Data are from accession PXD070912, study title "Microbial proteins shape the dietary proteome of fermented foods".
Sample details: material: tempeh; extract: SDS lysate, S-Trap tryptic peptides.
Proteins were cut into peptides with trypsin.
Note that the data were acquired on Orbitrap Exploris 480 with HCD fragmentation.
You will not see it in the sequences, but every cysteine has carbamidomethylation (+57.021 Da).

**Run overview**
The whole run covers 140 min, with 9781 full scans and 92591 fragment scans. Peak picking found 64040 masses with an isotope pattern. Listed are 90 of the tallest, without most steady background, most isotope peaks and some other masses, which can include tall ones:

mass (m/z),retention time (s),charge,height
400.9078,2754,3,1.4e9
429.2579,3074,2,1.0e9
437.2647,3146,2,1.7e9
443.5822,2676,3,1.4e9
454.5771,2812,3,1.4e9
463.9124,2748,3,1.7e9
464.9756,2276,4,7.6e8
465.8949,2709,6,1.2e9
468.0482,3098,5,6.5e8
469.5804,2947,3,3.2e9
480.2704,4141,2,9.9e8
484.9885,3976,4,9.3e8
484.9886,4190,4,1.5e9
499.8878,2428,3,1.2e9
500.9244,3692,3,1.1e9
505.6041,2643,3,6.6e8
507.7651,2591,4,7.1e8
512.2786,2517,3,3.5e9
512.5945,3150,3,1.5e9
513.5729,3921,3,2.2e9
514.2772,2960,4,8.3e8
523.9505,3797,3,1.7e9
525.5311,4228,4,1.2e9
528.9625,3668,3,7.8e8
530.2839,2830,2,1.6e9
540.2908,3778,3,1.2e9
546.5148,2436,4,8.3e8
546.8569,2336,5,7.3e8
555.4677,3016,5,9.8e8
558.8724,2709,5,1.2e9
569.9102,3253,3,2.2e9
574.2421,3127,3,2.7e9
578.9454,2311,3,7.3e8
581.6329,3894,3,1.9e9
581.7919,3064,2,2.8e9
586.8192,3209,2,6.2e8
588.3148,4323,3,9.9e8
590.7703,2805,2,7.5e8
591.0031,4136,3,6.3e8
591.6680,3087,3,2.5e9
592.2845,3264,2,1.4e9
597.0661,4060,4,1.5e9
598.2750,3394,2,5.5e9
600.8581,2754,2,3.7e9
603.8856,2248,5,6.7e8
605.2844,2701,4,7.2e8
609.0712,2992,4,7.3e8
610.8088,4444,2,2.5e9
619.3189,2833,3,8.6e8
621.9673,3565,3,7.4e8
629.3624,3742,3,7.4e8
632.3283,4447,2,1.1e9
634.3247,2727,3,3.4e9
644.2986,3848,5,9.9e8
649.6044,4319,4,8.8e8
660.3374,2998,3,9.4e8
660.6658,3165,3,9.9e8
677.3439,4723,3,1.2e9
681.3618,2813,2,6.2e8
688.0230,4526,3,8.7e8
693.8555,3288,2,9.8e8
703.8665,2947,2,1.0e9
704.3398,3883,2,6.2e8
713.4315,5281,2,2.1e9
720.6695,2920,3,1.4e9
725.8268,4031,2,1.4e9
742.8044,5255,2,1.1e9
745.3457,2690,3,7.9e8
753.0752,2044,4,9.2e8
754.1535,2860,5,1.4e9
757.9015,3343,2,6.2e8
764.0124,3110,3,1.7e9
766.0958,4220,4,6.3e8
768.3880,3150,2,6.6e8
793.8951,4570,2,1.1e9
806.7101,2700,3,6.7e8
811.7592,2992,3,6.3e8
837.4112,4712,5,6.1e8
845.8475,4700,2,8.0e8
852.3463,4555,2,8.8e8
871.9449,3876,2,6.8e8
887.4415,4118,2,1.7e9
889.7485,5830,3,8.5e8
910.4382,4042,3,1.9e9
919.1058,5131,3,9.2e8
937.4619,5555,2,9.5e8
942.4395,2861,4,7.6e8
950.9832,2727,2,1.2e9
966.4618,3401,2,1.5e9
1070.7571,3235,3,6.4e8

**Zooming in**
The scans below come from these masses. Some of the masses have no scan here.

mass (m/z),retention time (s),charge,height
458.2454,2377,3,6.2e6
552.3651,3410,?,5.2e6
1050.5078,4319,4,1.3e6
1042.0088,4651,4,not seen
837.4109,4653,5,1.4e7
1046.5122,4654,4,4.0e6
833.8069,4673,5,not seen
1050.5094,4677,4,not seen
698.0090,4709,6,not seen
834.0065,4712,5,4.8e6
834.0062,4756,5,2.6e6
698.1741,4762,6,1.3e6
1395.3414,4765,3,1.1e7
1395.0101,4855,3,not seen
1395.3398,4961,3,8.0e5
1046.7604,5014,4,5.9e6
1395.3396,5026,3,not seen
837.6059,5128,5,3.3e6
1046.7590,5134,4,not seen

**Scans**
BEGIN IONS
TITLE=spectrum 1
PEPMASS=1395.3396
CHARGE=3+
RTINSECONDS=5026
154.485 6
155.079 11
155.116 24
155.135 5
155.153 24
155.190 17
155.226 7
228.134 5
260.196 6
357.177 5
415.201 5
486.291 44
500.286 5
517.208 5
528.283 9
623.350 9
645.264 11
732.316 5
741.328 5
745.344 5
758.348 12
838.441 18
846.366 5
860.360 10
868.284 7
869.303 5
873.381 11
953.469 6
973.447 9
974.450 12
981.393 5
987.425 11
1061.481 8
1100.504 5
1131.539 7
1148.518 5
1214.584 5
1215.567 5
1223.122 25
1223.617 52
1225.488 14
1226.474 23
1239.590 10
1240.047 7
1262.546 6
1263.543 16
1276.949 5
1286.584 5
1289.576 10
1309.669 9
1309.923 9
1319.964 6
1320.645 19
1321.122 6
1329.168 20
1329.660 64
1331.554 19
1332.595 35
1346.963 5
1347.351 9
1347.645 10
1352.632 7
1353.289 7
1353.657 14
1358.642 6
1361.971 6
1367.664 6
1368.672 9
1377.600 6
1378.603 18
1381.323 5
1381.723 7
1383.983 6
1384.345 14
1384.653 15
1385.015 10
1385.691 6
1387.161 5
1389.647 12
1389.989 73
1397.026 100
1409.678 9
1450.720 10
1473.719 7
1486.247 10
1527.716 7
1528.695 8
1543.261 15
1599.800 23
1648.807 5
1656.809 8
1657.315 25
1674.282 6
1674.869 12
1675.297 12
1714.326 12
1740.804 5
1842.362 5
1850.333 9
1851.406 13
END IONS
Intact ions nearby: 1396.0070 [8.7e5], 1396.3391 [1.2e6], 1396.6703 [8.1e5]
Potential peptides:
- LNECQLNNLNALEPDHRVESEGGLIQTWN(+0.98)SQHPELK (prob. 0.35)
- LNECQLNNLN(+0.98)ALEPDHRVESEGGLIQTWNSQHPELK (prob. 0.10)
- LNECQLNN(+0.98)LNALEPDHRVESEGGLIQTWNSQHPELK (prob. 0.10)
- LNECQLN(+0.98)NLNALEPDHRVESEGGLIQTWNSQHPELK (prob. 0.10)
- other (prob. 0.35)
Too few site-determining ions to place the modification firmly.
Peak assignments under the best match: 260.196 is y2 +LK, 486.291 is y4 +PE, 623.350 is y5 +H, 838.441 is y7 +SQ, 953.469 is y8 +N(+0.98), 1368.672 is y11 +QTW, 1223.617 is y21++, 1329.660 is y23++ +PD, 1450.720 is y25++ +LE, 1486.247 is y26++ +A, 1543.261 is y27++ +N, 1599.800 is y28++ +L, 1656.809 is y29++ +N, 228.134 is b2 +LN, 357.177 is b3 +E, 517.208 is b4 +C, 645.264 is b5 +Q, 758.348 is b6 +L, 1214.584 is y21-H2O++, 1320.645 is y23-H2O++, 1321.122 is y23-NH3++, 741.328 is b6-NH3, 1286.584 is b23-H2O++, 1389.647 is prec-NH3+++, 1657.315 is y29++ 13C

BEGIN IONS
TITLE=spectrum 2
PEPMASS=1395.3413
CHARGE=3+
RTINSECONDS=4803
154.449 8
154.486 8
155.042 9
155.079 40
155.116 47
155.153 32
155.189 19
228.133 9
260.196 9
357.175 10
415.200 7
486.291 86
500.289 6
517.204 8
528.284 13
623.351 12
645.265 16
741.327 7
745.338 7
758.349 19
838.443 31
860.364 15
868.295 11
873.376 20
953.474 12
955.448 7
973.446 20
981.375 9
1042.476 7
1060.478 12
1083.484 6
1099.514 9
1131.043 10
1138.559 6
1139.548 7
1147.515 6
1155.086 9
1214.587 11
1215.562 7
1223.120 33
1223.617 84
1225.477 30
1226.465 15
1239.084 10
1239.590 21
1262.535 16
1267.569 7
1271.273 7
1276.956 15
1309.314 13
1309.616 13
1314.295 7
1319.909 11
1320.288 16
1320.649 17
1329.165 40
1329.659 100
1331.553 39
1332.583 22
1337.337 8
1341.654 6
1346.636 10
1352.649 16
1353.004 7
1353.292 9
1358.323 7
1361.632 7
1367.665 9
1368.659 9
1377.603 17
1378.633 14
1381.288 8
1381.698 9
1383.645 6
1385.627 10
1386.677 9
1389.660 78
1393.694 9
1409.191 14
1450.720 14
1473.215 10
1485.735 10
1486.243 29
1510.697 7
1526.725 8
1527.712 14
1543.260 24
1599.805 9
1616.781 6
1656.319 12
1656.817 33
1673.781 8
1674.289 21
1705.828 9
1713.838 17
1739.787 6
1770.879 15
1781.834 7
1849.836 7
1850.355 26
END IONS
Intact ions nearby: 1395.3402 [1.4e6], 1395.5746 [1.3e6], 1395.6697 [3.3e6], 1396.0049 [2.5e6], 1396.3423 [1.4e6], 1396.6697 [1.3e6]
Potential peptides:
- LNECQLNNLN(+0.98)ALEPDHRVESEGGLIQTWNSQHPELK (prob. 0.60)
- LNECQLNNLNALEPDHRVESEGGLIQTWN(+0.98)SQHPELK (prob. 0.15)
- LNECQLN(+0.98)NLNALEPDHRVESEGGLIQTWNSQHPELK (prob. 0.05)
- other (prob. 0.20)
Too few site-determining ions to place the modification firmly.
Peak assignments under the best match: 260.196 is y2 +LK, 486.291 is y4 +PE, 623.351 is y5 +H, 838.443 is y7 +SQ, 1138.559 is y9 +WN, 1239.590 is y10 +T, 1367.665 is y11 +Q, 1223.120 is y21++, 1329.165 is y23++ +PD, 1393.694 is y24++ +E, 1485.735 is y26++ +AL, 1543.260 is y27++ +N(+0.98), 1599.805 is y28++ +L, 1656.817 is y29++ +N, 1713.838 is y30++ +N, 228.133 is b2 +LN, 357.175 is b3 +E, 517.204 is b4 +C, 645.265 is b5 +Q, 758.349 is b6 +L, 1099.514 is b9 +NNL, 1527.712 is b13, 1739.787 is b15 +PD, 1131.043 is b19++, 1239.084 is b21++ +SE, 1267.569 is b22++ +G, 1352.649 is b24++ +GL, 1409.191 is b25++ +I, 1473.215 is b26++ +Q, 1616.781 is b28++ +TW, 1673.781 is b29++ +N, 1849.836 is b32++ +SQH, 953.474 is y17-H2O++, 1214.587 is y21-NH3++, 1320.649 is y23-NH3++, 741.327 is b6-NH3, 1510.697 is b13-NH3, 1389.660 is prec-NH3+++, 1223.617 is y21++ 13C, 1329.659 is y23++ 13C, 1368.659 is y11 13C, 1486.243 is y26++ 13C, 1674.289 is b29++ 13C

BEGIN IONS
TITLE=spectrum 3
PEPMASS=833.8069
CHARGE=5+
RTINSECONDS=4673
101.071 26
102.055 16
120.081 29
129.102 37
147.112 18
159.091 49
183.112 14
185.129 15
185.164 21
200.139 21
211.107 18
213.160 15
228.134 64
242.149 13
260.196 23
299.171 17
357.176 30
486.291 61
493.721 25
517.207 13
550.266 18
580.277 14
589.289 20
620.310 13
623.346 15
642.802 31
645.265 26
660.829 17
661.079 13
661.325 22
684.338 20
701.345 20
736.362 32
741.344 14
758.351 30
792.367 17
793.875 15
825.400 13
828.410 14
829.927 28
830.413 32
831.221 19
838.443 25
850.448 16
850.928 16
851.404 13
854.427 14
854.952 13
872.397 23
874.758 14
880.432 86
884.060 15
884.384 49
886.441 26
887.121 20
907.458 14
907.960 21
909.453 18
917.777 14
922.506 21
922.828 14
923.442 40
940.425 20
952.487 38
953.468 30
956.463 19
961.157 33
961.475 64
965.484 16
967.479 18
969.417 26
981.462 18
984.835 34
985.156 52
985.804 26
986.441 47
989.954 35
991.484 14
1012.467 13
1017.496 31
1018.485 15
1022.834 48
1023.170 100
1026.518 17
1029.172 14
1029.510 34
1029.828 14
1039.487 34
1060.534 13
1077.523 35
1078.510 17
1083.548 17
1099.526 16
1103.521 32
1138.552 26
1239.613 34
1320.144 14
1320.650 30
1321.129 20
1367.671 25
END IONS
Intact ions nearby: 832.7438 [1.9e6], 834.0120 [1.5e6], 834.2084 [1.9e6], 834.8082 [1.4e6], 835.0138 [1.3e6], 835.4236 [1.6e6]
Potential peptides:
- LNECQLNNLNALEPDHRVES(-18.01)EGGLIQTWNSQHPELK (prob. 0.45)
- LNECQLNNLNALEPDHRVESE(-18.01)GGLIQTWNSQHPELK (prob. 0.30)
- other (prob. 0.25)
Too few site-determining ions to place the modification firmly.
Peak assignments under the best match: 147.112 is y1 +K, 260.196 is y2 +L, 486.291 is y4 +PE, 623.346 is y5 +H, 838.443 is y7 +SQ, 952.487 is y8 +N, 1138.552 is y9 +W, 1239.613 is y10 +T, 620.310 is y10++, 1367.671 is y11 +Q, 684.338 is y11++, 953.468 is y17++, 1320.144 is y23++, 880.432 is y23+++, 923.442 is y24+++ +E, 961.157 is y25+++ +L, 984.835 is y26+++ +A, 1022.834 is y27+++ +N, 1060.534 is y28+++ +L, 228.134 is b2 +LN, 357.176 is b3 +E, 517.207 is b4 +C, 645.265 is b5 +Q, 758.351 is b6 +L, 872.397 is b7 +N, 986.441 is b8 +N, 1099.526 is b9 +L, 129.102 is y1-H2O, 211.107 is b2-NH3, 969.417 is b8-NH3, 200.139 is a2, 830.413 is prec-NH3^5, 299.171 is int LNA, 101.071 is Imm-Q, 102.055 is Imm-E, 159.091 is Imm-W, 1023.170 is y27+++ 13C, 1320.650 is y23++ 13C

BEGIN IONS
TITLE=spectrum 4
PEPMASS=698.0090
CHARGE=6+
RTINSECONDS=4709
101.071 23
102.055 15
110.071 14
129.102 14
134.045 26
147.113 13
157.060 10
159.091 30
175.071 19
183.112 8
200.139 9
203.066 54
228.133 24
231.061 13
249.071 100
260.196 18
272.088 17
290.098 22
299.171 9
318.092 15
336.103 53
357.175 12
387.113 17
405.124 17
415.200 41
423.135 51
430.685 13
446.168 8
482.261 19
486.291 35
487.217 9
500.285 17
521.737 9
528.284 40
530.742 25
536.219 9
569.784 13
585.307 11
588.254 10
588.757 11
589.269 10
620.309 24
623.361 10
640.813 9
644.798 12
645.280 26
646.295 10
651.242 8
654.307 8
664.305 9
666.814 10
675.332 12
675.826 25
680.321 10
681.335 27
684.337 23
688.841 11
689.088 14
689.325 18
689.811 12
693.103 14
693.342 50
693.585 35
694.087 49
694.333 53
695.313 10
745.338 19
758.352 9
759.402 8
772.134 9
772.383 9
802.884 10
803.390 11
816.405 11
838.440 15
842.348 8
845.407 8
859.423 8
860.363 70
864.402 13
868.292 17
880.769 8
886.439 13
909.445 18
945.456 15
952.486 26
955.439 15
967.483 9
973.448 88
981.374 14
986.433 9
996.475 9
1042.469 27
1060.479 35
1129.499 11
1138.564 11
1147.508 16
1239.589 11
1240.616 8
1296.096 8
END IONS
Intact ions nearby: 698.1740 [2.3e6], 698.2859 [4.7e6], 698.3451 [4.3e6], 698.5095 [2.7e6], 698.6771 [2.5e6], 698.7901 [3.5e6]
Potential peptides:
- LNECQLNNLNALEPDHRVESEGGLIQTWNSQHPELK (prob. 0.90)
Peak assignments: 147.113 is y1 +K, 260.196 is y2 +L, 486.291 is y4 +PE, 838.440 is y7 +SQH, 952.486 is y8 +N, 1138.564 is y9 +W, 569.784 is y9++, 620.309 is y10++ +T, 684.337 is y11++ +Q, 886.439 is y23+++, 228.133 is b2 +LN, 357.175 is b3 +E, 758.352 is b6 +CQL, 986.433 is b8 +NN, 129.102 is y1-H2O, 675.332 is y11-H2O++, 675.826 is y11-NH3++, 200.139 is a2, 101.071 is Imm-Q, 102.055 is Imm-E, 110.071 is Imm-H, 159.091 is Imm-W
Likely also present: LGPM(+15.99)IGCDLSSDD/2 at m/z 698.29, with 134.045 is y1, 249.071 is y2, 336.103 is y3, 415.200 is b4, 423.135 is y4, 528.284 is b5, 536.219 is y5, 585.307 is b6, 651.242 is y6, 745.338 is b7, 860.363 is b8, 868.292 is y8, 973.448 is b9, 981.374 is y9, 1060.479 is b10, 1147.508 is b11

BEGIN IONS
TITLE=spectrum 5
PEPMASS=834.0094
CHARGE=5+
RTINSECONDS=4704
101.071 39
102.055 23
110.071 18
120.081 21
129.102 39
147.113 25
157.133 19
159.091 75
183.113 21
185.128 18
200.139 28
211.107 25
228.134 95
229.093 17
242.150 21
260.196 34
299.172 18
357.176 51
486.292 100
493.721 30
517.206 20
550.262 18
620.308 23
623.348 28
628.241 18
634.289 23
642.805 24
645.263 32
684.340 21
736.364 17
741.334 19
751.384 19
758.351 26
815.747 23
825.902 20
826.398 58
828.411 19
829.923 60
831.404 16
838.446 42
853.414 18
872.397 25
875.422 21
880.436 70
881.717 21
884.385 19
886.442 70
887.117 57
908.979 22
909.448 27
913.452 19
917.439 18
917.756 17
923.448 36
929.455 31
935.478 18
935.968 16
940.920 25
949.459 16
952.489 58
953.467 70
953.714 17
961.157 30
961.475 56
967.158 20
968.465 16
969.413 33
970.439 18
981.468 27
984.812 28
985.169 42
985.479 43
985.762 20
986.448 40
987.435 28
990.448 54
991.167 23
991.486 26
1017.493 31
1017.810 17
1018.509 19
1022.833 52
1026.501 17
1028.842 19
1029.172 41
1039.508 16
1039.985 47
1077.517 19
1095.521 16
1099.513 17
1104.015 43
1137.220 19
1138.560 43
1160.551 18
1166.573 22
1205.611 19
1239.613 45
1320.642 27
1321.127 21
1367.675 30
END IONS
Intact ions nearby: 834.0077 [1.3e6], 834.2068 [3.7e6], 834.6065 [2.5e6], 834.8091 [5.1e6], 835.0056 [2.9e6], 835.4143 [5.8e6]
Potential peptides: no peptide assigned

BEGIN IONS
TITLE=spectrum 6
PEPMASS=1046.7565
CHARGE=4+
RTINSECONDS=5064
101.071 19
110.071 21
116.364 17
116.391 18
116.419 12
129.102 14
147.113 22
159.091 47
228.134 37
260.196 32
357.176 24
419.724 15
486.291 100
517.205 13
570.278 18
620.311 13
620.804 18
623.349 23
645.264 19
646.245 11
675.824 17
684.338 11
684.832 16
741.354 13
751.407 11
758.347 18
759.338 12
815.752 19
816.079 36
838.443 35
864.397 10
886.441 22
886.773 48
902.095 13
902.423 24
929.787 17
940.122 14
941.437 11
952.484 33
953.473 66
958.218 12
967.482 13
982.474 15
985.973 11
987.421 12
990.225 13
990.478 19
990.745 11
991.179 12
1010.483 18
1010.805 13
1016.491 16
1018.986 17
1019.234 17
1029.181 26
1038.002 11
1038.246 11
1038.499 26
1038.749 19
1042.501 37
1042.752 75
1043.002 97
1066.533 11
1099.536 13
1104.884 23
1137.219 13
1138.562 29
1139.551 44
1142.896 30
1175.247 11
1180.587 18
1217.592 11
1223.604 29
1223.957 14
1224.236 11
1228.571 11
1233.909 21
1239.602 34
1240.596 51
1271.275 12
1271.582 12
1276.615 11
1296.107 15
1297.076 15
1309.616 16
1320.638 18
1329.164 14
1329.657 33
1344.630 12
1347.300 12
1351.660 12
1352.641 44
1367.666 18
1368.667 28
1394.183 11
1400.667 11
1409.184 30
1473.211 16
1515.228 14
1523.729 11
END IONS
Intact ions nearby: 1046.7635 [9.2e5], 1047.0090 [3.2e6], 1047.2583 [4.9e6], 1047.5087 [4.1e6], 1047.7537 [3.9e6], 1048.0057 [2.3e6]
Potential peptides:
- LNECQLNN(+0.98)LNALEPDHRVESEGGLIQTWNSQHPELK (prob. 0.50)
- LNECQLN(+0.98)NLNALEPDHRVESEGGLIQTWNSQHPELK (prob. 0.25)
- LNECQ(+0.98)LNNLNALEPDHRVESEGGLIQTWNSQHPELK (prob. 0.05)
- other (prob. 0.20)
Too few site-determining ions to place the modification firmly.
Peak assignments under the best match: 147.113 is y1 +K, 260.196 is y2 +L, 486.291 is y4 +PE, 623.349 is y5 +H, 751.407 is y6 +Q, 838.443 is y7 +S, 419.724 is y7++, 952.484 is y8 +N, 1138.562 is y9 +W, 1239.602 is y10 +T, 620.311 is y10++, 1367.666 is y11 +Q, 684.338 is y11++, 815.752 is y21+++, 1329.164 is y23++ +PD, 886.441 is y23+++, 1104.884 is y29+++, 1142.896 is y30+++ +N, 1180.587 is y31+++ +L, 1276.615 is y33+++ +CQ, 228.134 is b2 +LN, 357.176 is b3 +E, 517.205 is b4 +C, 645.264 is b5 +Q, 758.347 is b6 +L, 987.421 is b8 +NN(+0.98), 1296.107 is b23++, 864.397 is b23+++, 1352.641 is b24++ +L, 902.095 is b24+++, 1409.184 is b25++ +I, 1473.211 is b26++ +Q, 982.474 is b26+++, 1523.729 is b27++ +T, 129.102 is y1-H2O, 675.824 is y11-NH3++, 953.473 is y17-H2O++, 1320.638 is y23-NH3++, 1400.667 is b25-NH3++, 1515.228 is b27-NH3++, 1042.501 is prec-NH3++++, 101.071 is Imm-Q, 110.071 is Imm-H, 159.091 is Imm-W, 816.079 is y21+++ 13C, 886.773 is y23+++ 13C, 902.423 is b24+++ 13C, 1042.752 is prec-NH3++++ 13C, 1043.002 is prec-NH3++++ 13C2, 1329.657 is y23++ 13C, 1368.667 is y11 13C

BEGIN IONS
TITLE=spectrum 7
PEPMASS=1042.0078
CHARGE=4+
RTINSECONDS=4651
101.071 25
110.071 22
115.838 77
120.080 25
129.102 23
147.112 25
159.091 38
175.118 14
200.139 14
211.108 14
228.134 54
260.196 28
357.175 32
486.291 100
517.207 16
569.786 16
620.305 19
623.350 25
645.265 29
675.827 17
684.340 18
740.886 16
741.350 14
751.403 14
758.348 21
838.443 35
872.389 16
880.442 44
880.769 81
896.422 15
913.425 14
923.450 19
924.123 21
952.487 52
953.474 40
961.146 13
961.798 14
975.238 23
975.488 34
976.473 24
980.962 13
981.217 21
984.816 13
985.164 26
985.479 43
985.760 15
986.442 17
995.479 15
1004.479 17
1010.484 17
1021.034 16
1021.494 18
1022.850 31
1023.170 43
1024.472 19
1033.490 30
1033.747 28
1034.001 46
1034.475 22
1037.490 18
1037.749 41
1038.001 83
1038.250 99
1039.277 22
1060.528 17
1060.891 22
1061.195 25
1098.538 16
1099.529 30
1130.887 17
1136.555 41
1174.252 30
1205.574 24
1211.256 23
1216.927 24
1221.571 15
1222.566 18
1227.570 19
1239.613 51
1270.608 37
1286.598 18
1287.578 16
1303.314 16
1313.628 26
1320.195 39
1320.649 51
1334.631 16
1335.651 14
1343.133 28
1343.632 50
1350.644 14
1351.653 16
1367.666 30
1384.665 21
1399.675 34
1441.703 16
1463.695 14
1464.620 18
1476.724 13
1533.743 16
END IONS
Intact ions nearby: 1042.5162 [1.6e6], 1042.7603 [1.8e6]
Relative to scan 4, the neutral mass is about 18.01 Da lighter. The peaks in common include that scan's y1, y2, y4, y7, y8, y9++, y10++ and y11++. Shifted by that mass, divided by the ion's charge: that scan's y23+++ to 880.442.
Potential peptides:
- LNECQLNNLNALEPDHRVES(-18.01)EGGLIQTWNSQHPELK (prob. 0.50)
- LNECQLNNLNALEPDHRVESE(-18.01)GGLIQTWNSQHPELK (prob. 0.30)
- other (prob. 0.20)
Too few site-determining ions to place the modification firmly.
Peak assignments under the best match: 147.112 is y1 +K, 260.196 is y2 +L, 486.291 is y4 +PE, 623.350 is y5 +H, 751.403 is y6 +Q, 838.443 is y7 +S, 952.487 is y8 +N, 569.786 is y9++ +W, 1239.613 is y10 +T, 620.305 is y10++, 1367.666 is y11 +Q, 684.340 is y11++, 740.886 is y12++ +I, 953.474 is y17++, 880.442 is y23+++, 1384.665 is y24++ +E, 923.450 is y24+++, 961.146 is y25+++ +L, 1476.724 is y26++ +A, 984.816 is y26+++, 1533.743 is y27++ +N, 1022.850 is y27+++, 1060.528 is y28+++ +L, 1098.538 is y29+++ +N, 1136.555 is y30+++ +N, 1174.252 is y31+++ +L, 1216.927 is y32+++ +Q, 228.134 is b2 +LN, 357.175 is b3 +E, 517.207 is b4 +C, 645.265 is b5 +Q, 758.348 is b6 +L, 872.389 is b7 +N, 986.442 is b8 +N, 1099.529 is b9 +L, 1286.598 is b23++, 1343.133 is b24++ +L, 1399.675 is b25++ +I, 1463.695 is b26++ +Q, 129.102 is y1-H2O, 1222.566 is y10-NH3, 1350.644 is y11-NH3, 675.827 is y11-NH3++, 211.108 is b2-NH3, 1334.631 is b24-NH3++, 200.139 is a2, 1037.490 is prec-H2O++++, 1037.749 is prec-NH3++++, 101.071 is Imm-Q, 110.071 is Imm-H, 159.091 is Imm-W, 880.769 is y23+++ 13C, 1038.001 is prec-NH3++++ 13C, 1038.250 is prec-NH3++++ 13C2, 1343.632 is b24++ 13C, 1351.653 is y11-NH3 13C

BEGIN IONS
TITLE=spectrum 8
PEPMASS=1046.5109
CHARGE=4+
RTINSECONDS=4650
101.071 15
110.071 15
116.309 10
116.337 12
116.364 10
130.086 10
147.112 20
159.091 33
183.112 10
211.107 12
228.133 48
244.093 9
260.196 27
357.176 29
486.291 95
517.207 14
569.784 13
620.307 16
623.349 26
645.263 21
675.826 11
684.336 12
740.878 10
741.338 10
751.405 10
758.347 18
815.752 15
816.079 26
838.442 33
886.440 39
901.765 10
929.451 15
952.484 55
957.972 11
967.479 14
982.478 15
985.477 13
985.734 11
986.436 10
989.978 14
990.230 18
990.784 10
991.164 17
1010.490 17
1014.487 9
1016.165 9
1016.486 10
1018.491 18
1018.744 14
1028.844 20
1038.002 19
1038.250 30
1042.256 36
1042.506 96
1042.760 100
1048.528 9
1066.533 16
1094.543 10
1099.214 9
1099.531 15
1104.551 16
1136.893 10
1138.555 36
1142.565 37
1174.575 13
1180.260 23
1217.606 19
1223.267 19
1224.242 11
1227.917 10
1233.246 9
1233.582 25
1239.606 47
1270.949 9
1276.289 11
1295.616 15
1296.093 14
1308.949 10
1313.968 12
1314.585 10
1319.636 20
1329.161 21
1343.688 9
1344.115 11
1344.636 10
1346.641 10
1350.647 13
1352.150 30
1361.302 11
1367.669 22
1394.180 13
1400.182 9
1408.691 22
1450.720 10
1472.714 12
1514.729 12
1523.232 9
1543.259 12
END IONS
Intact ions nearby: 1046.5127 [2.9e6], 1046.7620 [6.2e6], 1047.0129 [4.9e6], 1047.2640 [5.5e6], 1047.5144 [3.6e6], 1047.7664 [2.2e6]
Same neutral mass as scan 4, at another charge. The peaks in common include scan 4's y4, y7, y8, y9, y9++, y10++, y11++ and y23+++.
Potential peptides:
- LNECQLNNLNALEPDHRVESEGGLIQTWNSQHPELK (prob. 0.99)
Peak assignments: 147.112 is y1 +K, 260.196 is y2 +L, 486.291 is y4 +PE, 623.349 is y5 +H, 751.405 is y6 +Q, 838.442 is y7 +S, 952.484 is y8 +N, 1138.555 is y9 +W, 569.784 is y9++, 1239.606 is y10 +T, 620.307 is y10++, 1367.669 is y11 +Q, 684.336 is y11++, 740.878 is y12++ +I, 815.752 is y21+++, 1329.161 is y23++ +PD, 886.440 is y23+++, 929.451 is y24+++ +E, 1028.844 is y27+++ +NAL, 1066.533 is y28+++ +L, 1104.551 is y29+++ +N, 1142.565 is y30+++ +N, 1180.260 is y31+++ +L, 1276.289 is y33+++ +CQ, 228.133 is b2 +LN, 357.176 is b3 +E, 517.207 is b4 +C, 645.263 is b5 +Q, 758.347 is b6 +L, 986.436 is b8 +NN, 1099.531 is b9 +L, 1016.486 is b17++, 1295.616 is b23++, 1352.150 is b24++ +L, 901.765 is b24+++, 1408.691 is b25++ +I, 1472.714 is b26++ +Q, 1523.232 is b27++ +T, 1233.246 is b32+++, 130.086 is y1-NH3, 1350.647 is y11-NH3, 675.826 is y11-NH3++, 1018.491 is y18-NH3++, 211.107 is b2-NH3, 1400.182 is b25-NH3++, 1514.729 is b27-NH3++, 1042.256 is prec-NH3++++, 244.093 is int NE, 101.071 is Imm-Q, 110.071 is Imm-H, 159.091 is Imm-W, 816.079 is y21+++ 13C, 1042.506 is prec-NH3++++ 13C, 1042.760 is prec-NH3++++ 13C2, 1233.582 is b32+++ 13C

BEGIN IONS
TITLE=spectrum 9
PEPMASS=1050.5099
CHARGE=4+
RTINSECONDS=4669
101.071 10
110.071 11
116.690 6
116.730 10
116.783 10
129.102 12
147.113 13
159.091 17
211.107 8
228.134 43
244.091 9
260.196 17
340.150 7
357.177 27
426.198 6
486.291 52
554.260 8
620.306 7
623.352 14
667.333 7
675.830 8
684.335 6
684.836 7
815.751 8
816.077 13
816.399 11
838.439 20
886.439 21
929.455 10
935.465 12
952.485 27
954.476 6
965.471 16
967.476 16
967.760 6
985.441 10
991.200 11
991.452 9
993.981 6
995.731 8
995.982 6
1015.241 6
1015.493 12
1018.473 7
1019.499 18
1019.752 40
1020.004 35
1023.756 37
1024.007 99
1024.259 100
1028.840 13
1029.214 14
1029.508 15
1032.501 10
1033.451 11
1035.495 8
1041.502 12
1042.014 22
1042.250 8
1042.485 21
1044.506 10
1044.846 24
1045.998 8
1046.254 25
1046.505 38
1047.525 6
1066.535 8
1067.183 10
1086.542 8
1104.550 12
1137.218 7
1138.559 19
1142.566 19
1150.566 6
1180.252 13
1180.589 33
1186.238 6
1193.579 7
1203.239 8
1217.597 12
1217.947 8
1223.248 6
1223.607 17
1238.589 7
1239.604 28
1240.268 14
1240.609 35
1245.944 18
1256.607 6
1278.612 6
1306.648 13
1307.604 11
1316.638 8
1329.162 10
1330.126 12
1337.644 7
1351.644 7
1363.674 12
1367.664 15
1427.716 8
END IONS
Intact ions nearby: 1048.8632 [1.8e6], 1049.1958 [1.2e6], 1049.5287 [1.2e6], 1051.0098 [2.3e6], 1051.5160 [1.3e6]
Potential peptides: unassigned

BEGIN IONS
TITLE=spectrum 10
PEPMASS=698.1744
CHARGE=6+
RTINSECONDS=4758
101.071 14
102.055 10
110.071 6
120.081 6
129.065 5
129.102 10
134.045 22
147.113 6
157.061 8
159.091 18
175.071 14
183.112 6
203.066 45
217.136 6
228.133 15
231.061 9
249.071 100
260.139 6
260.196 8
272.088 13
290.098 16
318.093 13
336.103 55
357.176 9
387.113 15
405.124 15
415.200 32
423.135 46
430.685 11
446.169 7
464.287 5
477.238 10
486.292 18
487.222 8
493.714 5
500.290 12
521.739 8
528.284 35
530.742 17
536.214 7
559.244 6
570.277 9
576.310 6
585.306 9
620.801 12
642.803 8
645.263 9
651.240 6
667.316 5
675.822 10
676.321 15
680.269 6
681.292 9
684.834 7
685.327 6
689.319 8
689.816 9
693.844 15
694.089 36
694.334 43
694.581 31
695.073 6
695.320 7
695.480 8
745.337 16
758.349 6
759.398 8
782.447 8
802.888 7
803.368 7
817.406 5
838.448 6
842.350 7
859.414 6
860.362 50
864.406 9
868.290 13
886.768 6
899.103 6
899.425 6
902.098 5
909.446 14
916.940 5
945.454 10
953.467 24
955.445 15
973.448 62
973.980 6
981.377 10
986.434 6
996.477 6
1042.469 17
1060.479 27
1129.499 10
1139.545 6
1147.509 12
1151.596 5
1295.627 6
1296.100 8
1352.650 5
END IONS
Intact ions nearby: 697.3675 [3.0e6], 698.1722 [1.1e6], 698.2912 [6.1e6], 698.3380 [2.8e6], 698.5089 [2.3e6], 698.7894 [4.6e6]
Compared with scan 8, the neutral mass is about 0.99 Da heavier. The peaks in common include that scan's b3, b5, b6, b8, y1, y2, y4 and y7. Moved by the same mass, divided by the ion's charge: scan 8's y8 to 953.467, y9 to 1139.545, y9++ to 570.277, y10++ to 620.801, y11++ to 684.834.
Potential peptides:
- LNECQLNNLNALEPDHRVESEGGLIQTWN(+0.98)SQHPELK (prob. 0.80)
- LNECQLNNLNALEPDHRVESEGGLIQTWNSQ(+0.98)HPELK (prob. 0.05)
Too few site-determining ions to place the modification firmly.
Peak assignments under the best match: 147.113 is y1 +K, 260.196 is y2 +L, 486.292 is y4 +PE, 838.448 is y7 +SQH, 953.467 is y8 +N(+0.98), 477.238 is y8++, 1139.545 is y9 +W, 570.277 is y9++, 620.801 is y10++ +T, 684.834 is y11++ +Q, 685.327 is y18+++, 886.768 is y23+++, 228.133 is b2 +LN, 357.176 is b3 +E, 645.263 is b5 +CQ, 758.349 is b6 +L, 986.434 is b8 +NN, 129.102 is y1-H2O, 675.822 is y11-H2O++, 676.321 is y11-NH3++, 101.071 is Imm-Q, 102.055 is Imm-E, 110.071 is Imm-H, 159.091 is Imm-W

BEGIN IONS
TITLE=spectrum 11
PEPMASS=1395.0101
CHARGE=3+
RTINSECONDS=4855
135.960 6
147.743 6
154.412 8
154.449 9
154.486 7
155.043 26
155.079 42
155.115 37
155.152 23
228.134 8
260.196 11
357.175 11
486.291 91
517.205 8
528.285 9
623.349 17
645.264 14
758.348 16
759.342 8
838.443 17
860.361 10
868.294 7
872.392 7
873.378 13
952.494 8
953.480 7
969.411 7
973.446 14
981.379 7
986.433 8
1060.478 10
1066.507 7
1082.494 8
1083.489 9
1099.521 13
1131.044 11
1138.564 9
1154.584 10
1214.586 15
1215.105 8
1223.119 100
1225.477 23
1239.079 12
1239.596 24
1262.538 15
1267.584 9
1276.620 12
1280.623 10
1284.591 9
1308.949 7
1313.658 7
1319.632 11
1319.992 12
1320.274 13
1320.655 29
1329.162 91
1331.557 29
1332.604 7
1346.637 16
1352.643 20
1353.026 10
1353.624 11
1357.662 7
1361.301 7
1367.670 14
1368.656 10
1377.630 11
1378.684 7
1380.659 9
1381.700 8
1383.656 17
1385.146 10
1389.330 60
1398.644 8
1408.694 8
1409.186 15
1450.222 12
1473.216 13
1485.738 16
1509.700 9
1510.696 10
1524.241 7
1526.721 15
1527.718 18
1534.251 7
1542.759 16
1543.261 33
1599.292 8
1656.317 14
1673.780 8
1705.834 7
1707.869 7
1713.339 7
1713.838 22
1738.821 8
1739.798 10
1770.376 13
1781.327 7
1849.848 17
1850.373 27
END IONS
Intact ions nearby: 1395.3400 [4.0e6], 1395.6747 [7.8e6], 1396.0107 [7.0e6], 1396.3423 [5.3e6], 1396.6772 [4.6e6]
Same neutral mass as scan 4, at another charge, but 2 min later. Recurring here: scan 4's b3, b6, b8, y2, y4, y7, y8 and y9.
Potential peptides:
- LNECQLNNLNALEPDHRVESEGGLIQTWNSQHPELK (prob. 0.99)
Peak assignments: 260.196 is y2 +LK, 486.291 is y4 +PE, 623.349 is y5 +H, 838.443 is y7 +SQ, 952.494 is y8 +N, 1138.564 is y9 +W, 1239.596 is y10 +T, 1367.670 is y11 +Q, 1707.869 is y15, 1154.584 is y20++, 1223.119 is y21++ +H, 1280.623 is y22++ +D, 1329.162 is y23++ +P, 1450.222 is y25++ +LE, 1485.738 is y26++ +A, 1542.759 is y27++ +N, 1599.292 is y28++ +L, 1656.317 is y29++ +N, 1713.339 is y30++ +N, 228.134 is b2 +LN, 357.175 is b3 +E, 517.205 is b4 +C, 645.264 is b5 +Q, 758.348 is b6 +L, 872.392 is b7 +N, 986.433 is b8 +N, 1099.521 is b9 +L, 1284.591 is b11 +NA, 1526.721 is b13 +LE, 1738.821 is b15 +PD, 1408.694 is b25++, 953.480 is y17-H2O++, 1214.586 is y21-NH3++, 1320.655 is y23-NH3++, 1385.146 is y24-NH3++, 1534.251 is y27-NH3++, 969.411 is b8-NH3, 1082.494 is b9-NH3, 1267.584 is b11-NH3, 1380.659 is b12-NH3, 1509.700 is b13-NH3, 1389.330 is prec-NH3+++, 1083.489 is b9-NH3 13C, 1409.186 is b25++ 13C, 1510.696 is b13-NH3 13C, 1527.718 is b13 13C, 1543.261 is y27++ 13C, 1713.838 is y30++ 13C

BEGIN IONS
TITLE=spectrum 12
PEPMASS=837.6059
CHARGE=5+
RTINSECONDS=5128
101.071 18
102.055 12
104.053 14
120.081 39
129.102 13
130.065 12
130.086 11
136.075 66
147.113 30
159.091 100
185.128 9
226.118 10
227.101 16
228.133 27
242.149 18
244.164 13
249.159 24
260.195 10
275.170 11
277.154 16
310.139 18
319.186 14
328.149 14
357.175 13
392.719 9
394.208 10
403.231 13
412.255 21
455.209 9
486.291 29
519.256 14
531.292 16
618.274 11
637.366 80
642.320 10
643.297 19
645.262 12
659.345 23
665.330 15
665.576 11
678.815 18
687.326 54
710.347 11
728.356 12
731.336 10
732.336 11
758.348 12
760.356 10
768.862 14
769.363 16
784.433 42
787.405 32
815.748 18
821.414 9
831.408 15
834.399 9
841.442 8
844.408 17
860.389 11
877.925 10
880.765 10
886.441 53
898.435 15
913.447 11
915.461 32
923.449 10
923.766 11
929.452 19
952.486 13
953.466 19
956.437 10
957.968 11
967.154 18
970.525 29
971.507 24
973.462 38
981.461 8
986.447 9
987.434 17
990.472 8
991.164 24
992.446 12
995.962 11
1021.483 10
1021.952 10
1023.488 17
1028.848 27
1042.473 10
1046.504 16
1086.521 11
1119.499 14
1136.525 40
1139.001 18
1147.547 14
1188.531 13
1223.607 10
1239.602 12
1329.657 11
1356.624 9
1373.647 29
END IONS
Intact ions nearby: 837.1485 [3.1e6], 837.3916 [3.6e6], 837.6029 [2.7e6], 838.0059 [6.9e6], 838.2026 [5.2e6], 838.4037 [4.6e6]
Potential peptides:
- LNECQLNNLNALEPDHRVESEGGLIQ(+0.98)TWNSQHPELK (prob. 0.15)
- LNECQLNN(+0.98)LNALEPDHRVESEGGLIQTWNSQHPELK (prob. 0.05)
- LNECQLNNLN(+0.98)ALEPDHRVESEGGLIQTWNSQHPELK (prob. 0.05)
- other (prob. 0.75)
Too few site-determining ions to place the modification firmly.
Peak assignments under the best match: 147.113 is y1 +K, 260.195 is y2 +L, 486.291 is y4 +PE, 952.486 is y8, 1239.602 is y10 +TW, 642.320 is y17+++, 1223.607 is y21++, 1329.657 is y23++ +PD, 991.164 is y26+++ +ALE, 228.133 is b2 +LN, 357.175 is b3 +E, 645.262 is b5 +CQ, 758.348 is b6 +L, 986.447 is b8 +NN, 129.102 is y1-H2O, 130.086 is y1-NH3, 821.414 is y7-NH3, 101.071 is Imm-Q, 102.055 is Imm-E, 159.091 is Imm-W

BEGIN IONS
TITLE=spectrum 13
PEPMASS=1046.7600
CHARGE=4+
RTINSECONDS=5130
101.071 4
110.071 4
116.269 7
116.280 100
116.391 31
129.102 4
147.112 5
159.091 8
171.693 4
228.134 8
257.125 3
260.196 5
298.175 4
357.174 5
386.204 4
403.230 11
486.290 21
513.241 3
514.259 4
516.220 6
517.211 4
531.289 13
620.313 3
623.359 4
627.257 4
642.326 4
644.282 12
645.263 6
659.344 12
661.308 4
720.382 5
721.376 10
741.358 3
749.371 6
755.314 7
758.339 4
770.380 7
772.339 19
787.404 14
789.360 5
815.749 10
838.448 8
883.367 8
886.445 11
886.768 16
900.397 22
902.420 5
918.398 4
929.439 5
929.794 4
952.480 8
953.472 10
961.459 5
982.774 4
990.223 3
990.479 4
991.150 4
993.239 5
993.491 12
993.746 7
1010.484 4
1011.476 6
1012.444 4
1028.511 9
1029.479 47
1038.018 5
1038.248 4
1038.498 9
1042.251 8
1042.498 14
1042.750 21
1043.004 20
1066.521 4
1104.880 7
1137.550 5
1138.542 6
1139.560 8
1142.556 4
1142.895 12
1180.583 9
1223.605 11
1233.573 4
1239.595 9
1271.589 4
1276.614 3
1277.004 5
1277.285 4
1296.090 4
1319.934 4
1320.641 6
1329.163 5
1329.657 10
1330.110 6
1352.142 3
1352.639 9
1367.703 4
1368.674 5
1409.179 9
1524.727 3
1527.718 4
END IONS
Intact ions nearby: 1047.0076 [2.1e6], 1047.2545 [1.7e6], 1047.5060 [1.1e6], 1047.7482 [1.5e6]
Potential peptides:
- LNECQLNNLN(+0.98)ALEPDHRVESEGGLIQTWNSQHPELK (prob. 0.30)
- LNECQLNN(+0.98)LNALEPDHRVESEGGLIQTWNSQHPELK (prob. 0.25)
- LNECQLN(+0.98)NLNALEPDHRVESEGGLIQTWNSQHPELK (prob. 0.25)
- other (prob. 0.20)
Too few site-determining ions to place the modification firmly.
Peak assignments under the best match: 147.112 is y1 +K, 260.196 is y2 +L, 486.290 is y4 +PE, 623.359 is y5 +H, 838.448 is y7 +SQ, 952.480 is y8 +N, 1138.542 is y9 +W, 1239.595 is y10 +T, 620.313 is y10++, 815.749 is y21+++, 1329.163 is y23++ +PD, 886.445 is y23+++, 929.439 is y24+++ +E, 1104.880 is y29+++, 1142.895 is y30+++ +N, 1180.583 is y31+++ +L, 1276.614 is y33+++ +CQ, 228.134 is b2 +LN, 357.174 is b3 +E, 517.211 is b4 +C, 645.263 is b5 +Q, 758.339 is b6 +L, 1527.718 is b13, 1066.521 is b18++, 1296.090 is b23++, 1352.639 is b24++ +L, 1409.179 is b25++ +I, 1233.573 is b32+++, 129.102 is y1-H2O, 953.472 is y17-H2O++, 1320.641 is y23-NH3++, 627.257 is b5-H2O, 1042.251 is prec-H2O++++, 1042.498 is prec-NH3++++, 516.220 is int CQLN, 101.071 is Imm-Q, 110.071 is Imm-H, 159.091 is Imm-W, 1042.750 is prec-NH3++++ 13C, 1043.004 is prec-NH3++++ 13C2, 1329.657 is y23++ 13C

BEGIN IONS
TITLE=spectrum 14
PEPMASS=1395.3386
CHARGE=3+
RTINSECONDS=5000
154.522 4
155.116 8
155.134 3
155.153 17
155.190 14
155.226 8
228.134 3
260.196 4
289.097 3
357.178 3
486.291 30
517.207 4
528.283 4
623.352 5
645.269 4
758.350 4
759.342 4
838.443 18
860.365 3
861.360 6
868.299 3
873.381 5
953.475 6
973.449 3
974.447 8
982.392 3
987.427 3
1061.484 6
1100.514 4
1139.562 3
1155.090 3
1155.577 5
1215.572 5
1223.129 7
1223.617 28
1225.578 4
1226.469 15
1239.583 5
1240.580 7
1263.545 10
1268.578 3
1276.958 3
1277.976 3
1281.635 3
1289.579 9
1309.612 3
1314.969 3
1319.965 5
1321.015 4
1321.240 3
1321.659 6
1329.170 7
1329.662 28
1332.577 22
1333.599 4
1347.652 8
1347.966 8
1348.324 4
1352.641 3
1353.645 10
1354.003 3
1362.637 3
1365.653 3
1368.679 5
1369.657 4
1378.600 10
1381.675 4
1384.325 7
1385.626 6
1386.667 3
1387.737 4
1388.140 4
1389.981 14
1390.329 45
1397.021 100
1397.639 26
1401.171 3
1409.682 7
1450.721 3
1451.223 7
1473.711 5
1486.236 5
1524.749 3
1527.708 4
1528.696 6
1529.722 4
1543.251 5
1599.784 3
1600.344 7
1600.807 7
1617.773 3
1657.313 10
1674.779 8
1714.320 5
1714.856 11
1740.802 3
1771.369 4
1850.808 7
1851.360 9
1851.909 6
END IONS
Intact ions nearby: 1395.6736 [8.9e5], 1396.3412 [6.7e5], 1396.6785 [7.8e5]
Against scan 8, this peptide measures about 0.98 Da heavier. Shared peaks include scan 8's b3, b4, b5, b6, y2, y4, y5 and y7. Shifted by that mass, divided by the ion's charge: scan 8's y8 to 953.475, y10 to 1240.580, y23++ to 1329.662.
Potential peptides:
- LNECQLNNLNALEPDHRVESEGGLIQTWN(+0.98)SQHPELK (prob. 0.98)
Peak assignments: 260.196 is y2 +LK, 486.291 is y4 +PE, 623.352 is y5 +H, 838.443 is y7 +SQ, 953.475 is y8 +N(+0.98), 1139.562 is y9 +W, 1240.580 is y10 +T, 1368.679 is y11 +Q, 1155.090 is y20++, 1223.617 is y21++ +H, 1329.662 is y23++ +PD, 1450.721 is y25++ +LE, 1486.236 is y26++ +A, 1543.251 is y27++ +N, 1599.784 is y28++ +L, 228.134 is b2 +LN, 357.178 is b3 +E, 517.207 is b4 +C, 645.269 is b5 +Q, 758.350 is b6 +L, 1451.223 is y25++ 13C

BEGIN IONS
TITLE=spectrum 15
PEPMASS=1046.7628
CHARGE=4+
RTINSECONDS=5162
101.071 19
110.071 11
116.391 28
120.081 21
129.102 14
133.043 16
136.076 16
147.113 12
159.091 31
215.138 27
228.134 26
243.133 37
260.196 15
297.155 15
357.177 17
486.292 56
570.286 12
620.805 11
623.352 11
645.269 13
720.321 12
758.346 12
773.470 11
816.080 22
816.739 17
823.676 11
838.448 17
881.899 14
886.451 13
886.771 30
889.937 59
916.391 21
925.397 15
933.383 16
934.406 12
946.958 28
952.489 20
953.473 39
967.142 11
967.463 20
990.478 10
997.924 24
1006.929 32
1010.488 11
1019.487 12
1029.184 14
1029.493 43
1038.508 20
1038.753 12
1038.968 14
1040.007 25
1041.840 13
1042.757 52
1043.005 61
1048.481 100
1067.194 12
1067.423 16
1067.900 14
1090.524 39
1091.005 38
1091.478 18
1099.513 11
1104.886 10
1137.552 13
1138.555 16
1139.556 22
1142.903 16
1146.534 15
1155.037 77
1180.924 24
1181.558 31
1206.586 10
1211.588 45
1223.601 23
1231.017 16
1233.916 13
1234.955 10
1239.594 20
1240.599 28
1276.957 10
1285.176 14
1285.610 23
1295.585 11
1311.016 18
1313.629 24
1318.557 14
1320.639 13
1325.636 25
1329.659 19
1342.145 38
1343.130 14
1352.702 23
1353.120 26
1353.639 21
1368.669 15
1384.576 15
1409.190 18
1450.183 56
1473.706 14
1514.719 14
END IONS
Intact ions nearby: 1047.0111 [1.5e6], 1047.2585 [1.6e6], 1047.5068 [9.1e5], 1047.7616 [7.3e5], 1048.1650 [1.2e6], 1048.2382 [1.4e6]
Same neutral mass as scan 14, at another charge, but 3 min later. Recurring here: scan 14's y5, y7, y8, y9, y10, y11, y21++ and y23++.
Potential peptides:
- LNECQLNNLNALEPDHRVESEGGLIQTWN(+0.98)SQHPELK (prob. 0.95)
Peak assignments: 147.113 is y1 +K, 260.196 is y2 +L, 486.292 is y4 +PE, 623.352 is y5 +H, 838.448 is y7 +SQ, 953.473 is y8 +N(+0.98), 1139.556 is y9 +W, 570.286 is y9++, 1240.599 is y10 +T, 620.805 is y10++, 1368.669 is y11 +Q, 1223.601 is y21++, 816.080 is y21+++, 1329.659 is y23++ +PD, 886.771 is y23+++, 967.463 is y25+++ +LE, 1029.184 is y27+++ +NA, 1104.886 is y29+++ +NL, 1142.903 is y30+++ +N, 228.134 is b2 +LN, 357.177 is b3 +E, 645.269 is b5 +CQ, 758.346 is b6 +L, 1099.513 is b9 +NNL, 1295.585 is b23++, 129.102 is y1-H2O, 1320.639 is y23-H2O++, 1343.130 is b24-H2O++, 1514.719 is b27-NH3++, 101.071 is Imm-Q, 110.071 is Imm-H, 133.043 is Imm-C(cam), 159.091 is Imm-W

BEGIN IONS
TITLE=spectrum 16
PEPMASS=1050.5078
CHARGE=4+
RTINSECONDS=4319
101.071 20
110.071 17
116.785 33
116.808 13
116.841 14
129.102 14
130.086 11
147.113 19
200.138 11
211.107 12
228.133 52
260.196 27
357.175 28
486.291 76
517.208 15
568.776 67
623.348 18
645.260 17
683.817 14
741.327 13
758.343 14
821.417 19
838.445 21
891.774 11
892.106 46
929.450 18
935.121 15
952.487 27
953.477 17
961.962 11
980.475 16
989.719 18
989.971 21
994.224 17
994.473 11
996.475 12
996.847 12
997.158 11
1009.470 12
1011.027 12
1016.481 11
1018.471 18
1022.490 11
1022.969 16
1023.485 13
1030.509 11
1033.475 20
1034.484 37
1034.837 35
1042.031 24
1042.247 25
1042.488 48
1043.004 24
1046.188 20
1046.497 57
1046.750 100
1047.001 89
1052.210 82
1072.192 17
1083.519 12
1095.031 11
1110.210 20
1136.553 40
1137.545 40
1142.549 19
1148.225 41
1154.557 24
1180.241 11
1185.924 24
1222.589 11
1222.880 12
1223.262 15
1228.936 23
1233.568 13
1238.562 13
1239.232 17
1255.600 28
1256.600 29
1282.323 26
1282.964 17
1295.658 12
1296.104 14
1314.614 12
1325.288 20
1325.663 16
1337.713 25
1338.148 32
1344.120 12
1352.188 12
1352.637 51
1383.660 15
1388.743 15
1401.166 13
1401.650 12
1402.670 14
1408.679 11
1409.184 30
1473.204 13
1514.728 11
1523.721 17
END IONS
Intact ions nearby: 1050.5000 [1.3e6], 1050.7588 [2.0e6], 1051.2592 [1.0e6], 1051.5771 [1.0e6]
Against scan 8, the neutral mass is about 15.99 Da heavier. The peaks in common include that scan's b17++, b25++, y1, y2, y4, y5, y7 and y8. Shifted by that mass, divided by the ion's charge: that scan's y9 to 1154.557, y10 to 1255.600, y11 to 1383.660, y23+++ to 891.774.
Potential peptides:
- LNECQLNNLNALEPDHRVESEGGLIQTW(+15.99)NSQHPELK (prob. 0.90)
Peak assignments: 147.113 is y1 +K, 260.196 is y2 +L, 486.291 is y4 +PE, 623.348 is y5 +H, 838.445 is y7 +SQ, 952.487 is y8 +N, 1154.557 is y9 +W(+15.99), 1255.600 is y10 +T, 1383.660 is y11 +Q, 891.774 is y23+++, 228.133 is b2 +LN, 357.175 is b3 +E, 517.208 is b4 +C, 645.260 is b5 +Q, 758.343 is b6 +L, 1016.481 is b17++, 1238.562 is b21++, 1408.679 is b25++, 129.102 is y1-H2O, 130.086 is y1-NH3, 821.417 is y7-NH3, 1136.553 is y9-H2O, 568.776 is y9-H2O++, 683.817 is y11-NH3++, 961.962 is y17-NH3++, 1222.589 is y21-NH3++, 211.107 is b2-NH3, 741.327 is b6-NH3, 1514.728 is b27-NH3++, 200.138 is a2, 101.071 is Imm-Q, 110.071 is Imm-H, 1256.600 is y10 13C, 1409.184 is b25++ 13C

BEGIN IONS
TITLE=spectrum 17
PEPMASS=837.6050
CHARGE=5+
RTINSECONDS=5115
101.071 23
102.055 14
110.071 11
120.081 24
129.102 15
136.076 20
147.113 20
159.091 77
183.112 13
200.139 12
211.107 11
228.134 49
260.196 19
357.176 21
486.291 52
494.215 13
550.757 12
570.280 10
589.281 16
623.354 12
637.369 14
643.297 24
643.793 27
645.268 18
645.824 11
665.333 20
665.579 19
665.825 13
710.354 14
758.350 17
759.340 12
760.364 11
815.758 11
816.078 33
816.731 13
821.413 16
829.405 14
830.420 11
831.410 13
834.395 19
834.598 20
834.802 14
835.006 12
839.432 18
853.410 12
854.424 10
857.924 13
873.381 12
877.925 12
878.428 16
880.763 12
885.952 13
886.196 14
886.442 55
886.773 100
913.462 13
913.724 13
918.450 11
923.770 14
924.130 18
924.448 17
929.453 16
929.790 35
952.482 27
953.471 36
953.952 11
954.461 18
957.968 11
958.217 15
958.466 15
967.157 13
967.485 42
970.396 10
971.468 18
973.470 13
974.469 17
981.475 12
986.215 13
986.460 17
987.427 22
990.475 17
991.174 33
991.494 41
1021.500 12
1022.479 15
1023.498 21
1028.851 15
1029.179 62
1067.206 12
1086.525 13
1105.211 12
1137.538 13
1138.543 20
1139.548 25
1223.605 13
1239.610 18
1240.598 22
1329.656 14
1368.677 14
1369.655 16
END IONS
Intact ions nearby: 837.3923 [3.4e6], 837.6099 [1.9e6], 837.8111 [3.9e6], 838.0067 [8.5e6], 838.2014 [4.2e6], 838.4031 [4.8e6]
Same neutral mass as scan 14, in a different charge state, but 2 min later. A modification may sit on another residue here, which would move the fragments between the two sites. Shared peaks include that scan's y4, y5, y8, y9, y10, y11, y21++ and y23++.
Potential peptides:
- LNECQLNNLNALEPDHRVESEGGLIQTWNSQ(+0.98)HPELK (prob. 0.80)
- LNECQLNNLNALEPDHRVESEGGLIQTWN(+0.98)SQHPELK (prob. 0.10)
- LNECQLN(+0.98)NLNALEPDHRVESEGGLIQTWNSQHPELK (prob. 0.05)
Too few site-determining ions to place the modification firmly.
Peak assignments under the best match: 147.113 is y1 +K, 260.196 is y2 +L, 486.291 is y4 +PE, 623.354 is y5 +H, 839.432 is y7 +SQ(+0.98), 953.471 is y8 +N, 1139.548 is y9 +W, 570.280 is y9++, 1240.598 is y10 +T, 1368.677 is y11 +Q, 1223.605 is y21++, 816.078 is y21+++, 854.424 is y22+++ +D, 1329.656 is y23++ +P, 886.773 is y23+++, 929.790 is y24+++ +E, 967.485 is y25+++ +L, 991.174 is y26+++ +A, 1029.179 is y27+++ +N, 228.134 is b2 +LN, 357.176 is b3 +E, 645.268 is b5 +CQ, 758.350 is b6 +L, 129.102 is y1-H2O, 821.413 is y7-H2O, 953.952 is y17-H2O++, 954.461 is y17-NH3++, 211.107 is b2-NH3, 200.139 is a2, 101.071 is Imm-Q, 102.055 is Imm-E, 110.071 is Imm-H, 159.091 is Imm-W

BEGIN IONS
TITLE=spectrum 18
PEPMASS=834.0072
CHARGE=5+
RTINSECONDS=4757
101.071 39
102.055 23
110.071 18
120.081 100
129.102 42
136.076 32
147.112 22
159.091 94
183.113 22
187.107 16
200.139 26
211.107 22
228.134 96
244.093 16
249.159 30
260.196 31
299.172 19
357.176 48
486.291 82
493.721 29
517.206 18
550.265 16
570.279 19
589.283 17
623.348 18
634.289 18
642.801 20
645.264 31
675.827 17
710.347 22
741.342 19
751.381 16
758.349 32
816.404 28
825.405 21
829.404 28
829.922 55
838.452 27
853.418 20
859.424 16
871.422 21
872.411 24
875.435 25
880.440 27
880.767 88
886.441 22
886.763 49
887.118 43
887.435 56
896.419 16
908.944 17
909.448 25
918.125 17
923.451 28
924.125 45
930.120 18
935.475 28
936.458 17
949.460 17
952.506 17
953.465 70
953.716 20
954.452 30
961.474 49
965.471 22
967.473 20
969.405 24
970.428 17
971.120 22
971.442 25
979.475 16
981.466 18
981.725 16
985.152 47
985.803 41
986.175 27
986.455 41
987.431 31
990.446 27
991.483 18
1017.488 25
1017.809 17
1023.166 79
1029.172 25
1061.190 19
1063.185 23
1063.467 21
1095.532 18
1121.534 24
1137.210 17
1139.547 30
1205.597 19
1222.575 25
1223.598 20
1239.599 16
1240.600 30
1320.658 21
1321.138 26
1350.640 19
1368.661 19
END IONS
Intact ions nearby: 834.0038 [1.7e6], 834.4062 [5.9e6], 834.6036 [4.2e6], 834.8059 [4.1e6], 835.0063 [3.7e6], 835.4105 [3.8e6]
Against scan 11, the neutral mass is about 17.01 Da lighter. Recurring here: scan 11's b2, b3, b4, b5, b6, y2, y4 and y5. Shifted by that mass: that scan's y9 to 1121.534, y10 to 1222.575, y11 to 1350.640.
Potential peptides:
- LNECQLNNLNALEPDHRVESEGGLIQTWN(-17.03)SQHPELK (prob. 0.55)
- LNECQLNNLNALEPDHRVESEGGLIQ(-17.03)TWNSQHPELK (prob. 0.10)
- LNECQLNNLNALEPDHRVESEGGLIQTWNSQ(-17.03)HPELK (prob. 0.05)
- other (prob. 0.30)
Too few site-determining ions to place the modification firmly.
Peak assignments under the best match: 147.112 is y1 +K, 260.196 is y2 +L, 486.291 is y4 +PE, 623.348 is y5 +H, 1121.534 is y9, 1222.575 is y10 +T, 1350.640 is y11 +Q, 675.827 is y11++, 880.767 is y23+++, 961.474 is y25+++ +LE, 985.152 is y26+++ +A, 1023.166 is y27+++ +N, 228.134 is b2 +LN, 357.176 is b3 +E, 517.206 is b4 +C, 645.264 is b5 +Q, 758.349 is b6 +L, 129.102 is y1-H2O, 1205.597 is y21-H2O++, 211.107 is b2-NH3, 969.405 is b8-NH3, 200.139 is a2, 244.093 is int EGG, 299.172 is int LNA, 101.071 is Imm-Q, 102.055 is Imm-E, 110.071 is Imm-H, 159.091 is Imm-W

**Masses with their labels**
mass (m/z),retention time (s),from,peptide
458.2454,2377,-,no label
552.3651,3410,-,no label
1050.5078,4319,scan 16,LNECQLNNLNALEPDHRVESEGGLIQTW(+15.99)NSQHPELK
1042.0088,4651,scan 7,LNECQLNNLNALEPDHRVES(-18.01)EGGLIQTWNSQHPELK (site uncertain)
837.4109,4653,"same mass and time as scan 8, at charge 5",LNECQLNNLNALEPDHRVESEGGLIQTWNSQHPELK
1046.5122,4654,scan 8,LNECQLNNLNALEPDHRVESEGGLIQTWNSQHPELK
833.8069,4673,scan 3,LNECQLNNLNALEPDHRVES(-18.01)EGGLIQTWNSQHPELK (only a guess)
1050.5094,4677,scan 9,no label
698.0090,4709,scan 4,LNECQLNNLNALEPDHRVESEGGLIQTWNSQHPELK
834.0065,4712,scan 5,no label
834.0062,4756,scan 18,LNECQLNNLNALEPDHRVESEGGLIQTWN(-17.03)SQHPELK (uncertain)
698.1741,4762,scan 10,LNECQLNNLNALEPDHRVESEGGLIQTWN(+0.98)SQHPELK (site uncertain)
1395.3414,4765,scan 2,LNECQLNNLN(+0.98)ALEPDHRVESEGGLIQTWNSQHPELK (site uncertain)
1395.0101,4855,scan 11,LNECQLNNLNALEPDHRVESEGGLIQTWNSQHPELK
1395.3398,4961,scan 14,LNECQLNNLNALEPDHRVESEGGLIQTWN(+0.98)SQHPELK
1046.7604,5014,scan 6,LNECQLNN(+0.98)LNALEPDHRVESEGGLIQTWNSQHPELK (only a guess)
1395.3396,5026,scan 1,LNECQLNNLNALEPDHRVESEGGLIQTWN(+0.98)SQHPELK (only a guess)
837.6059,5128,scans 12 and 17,LNECQLNNLNALEPDHRVESEGGLIQTWNSQ(+0.98)HPELK (site uncertain)
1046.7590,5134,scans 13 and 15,LNECQLNNLNALEPDHRVESEGGLIQTWN(+0.98)SQHPELK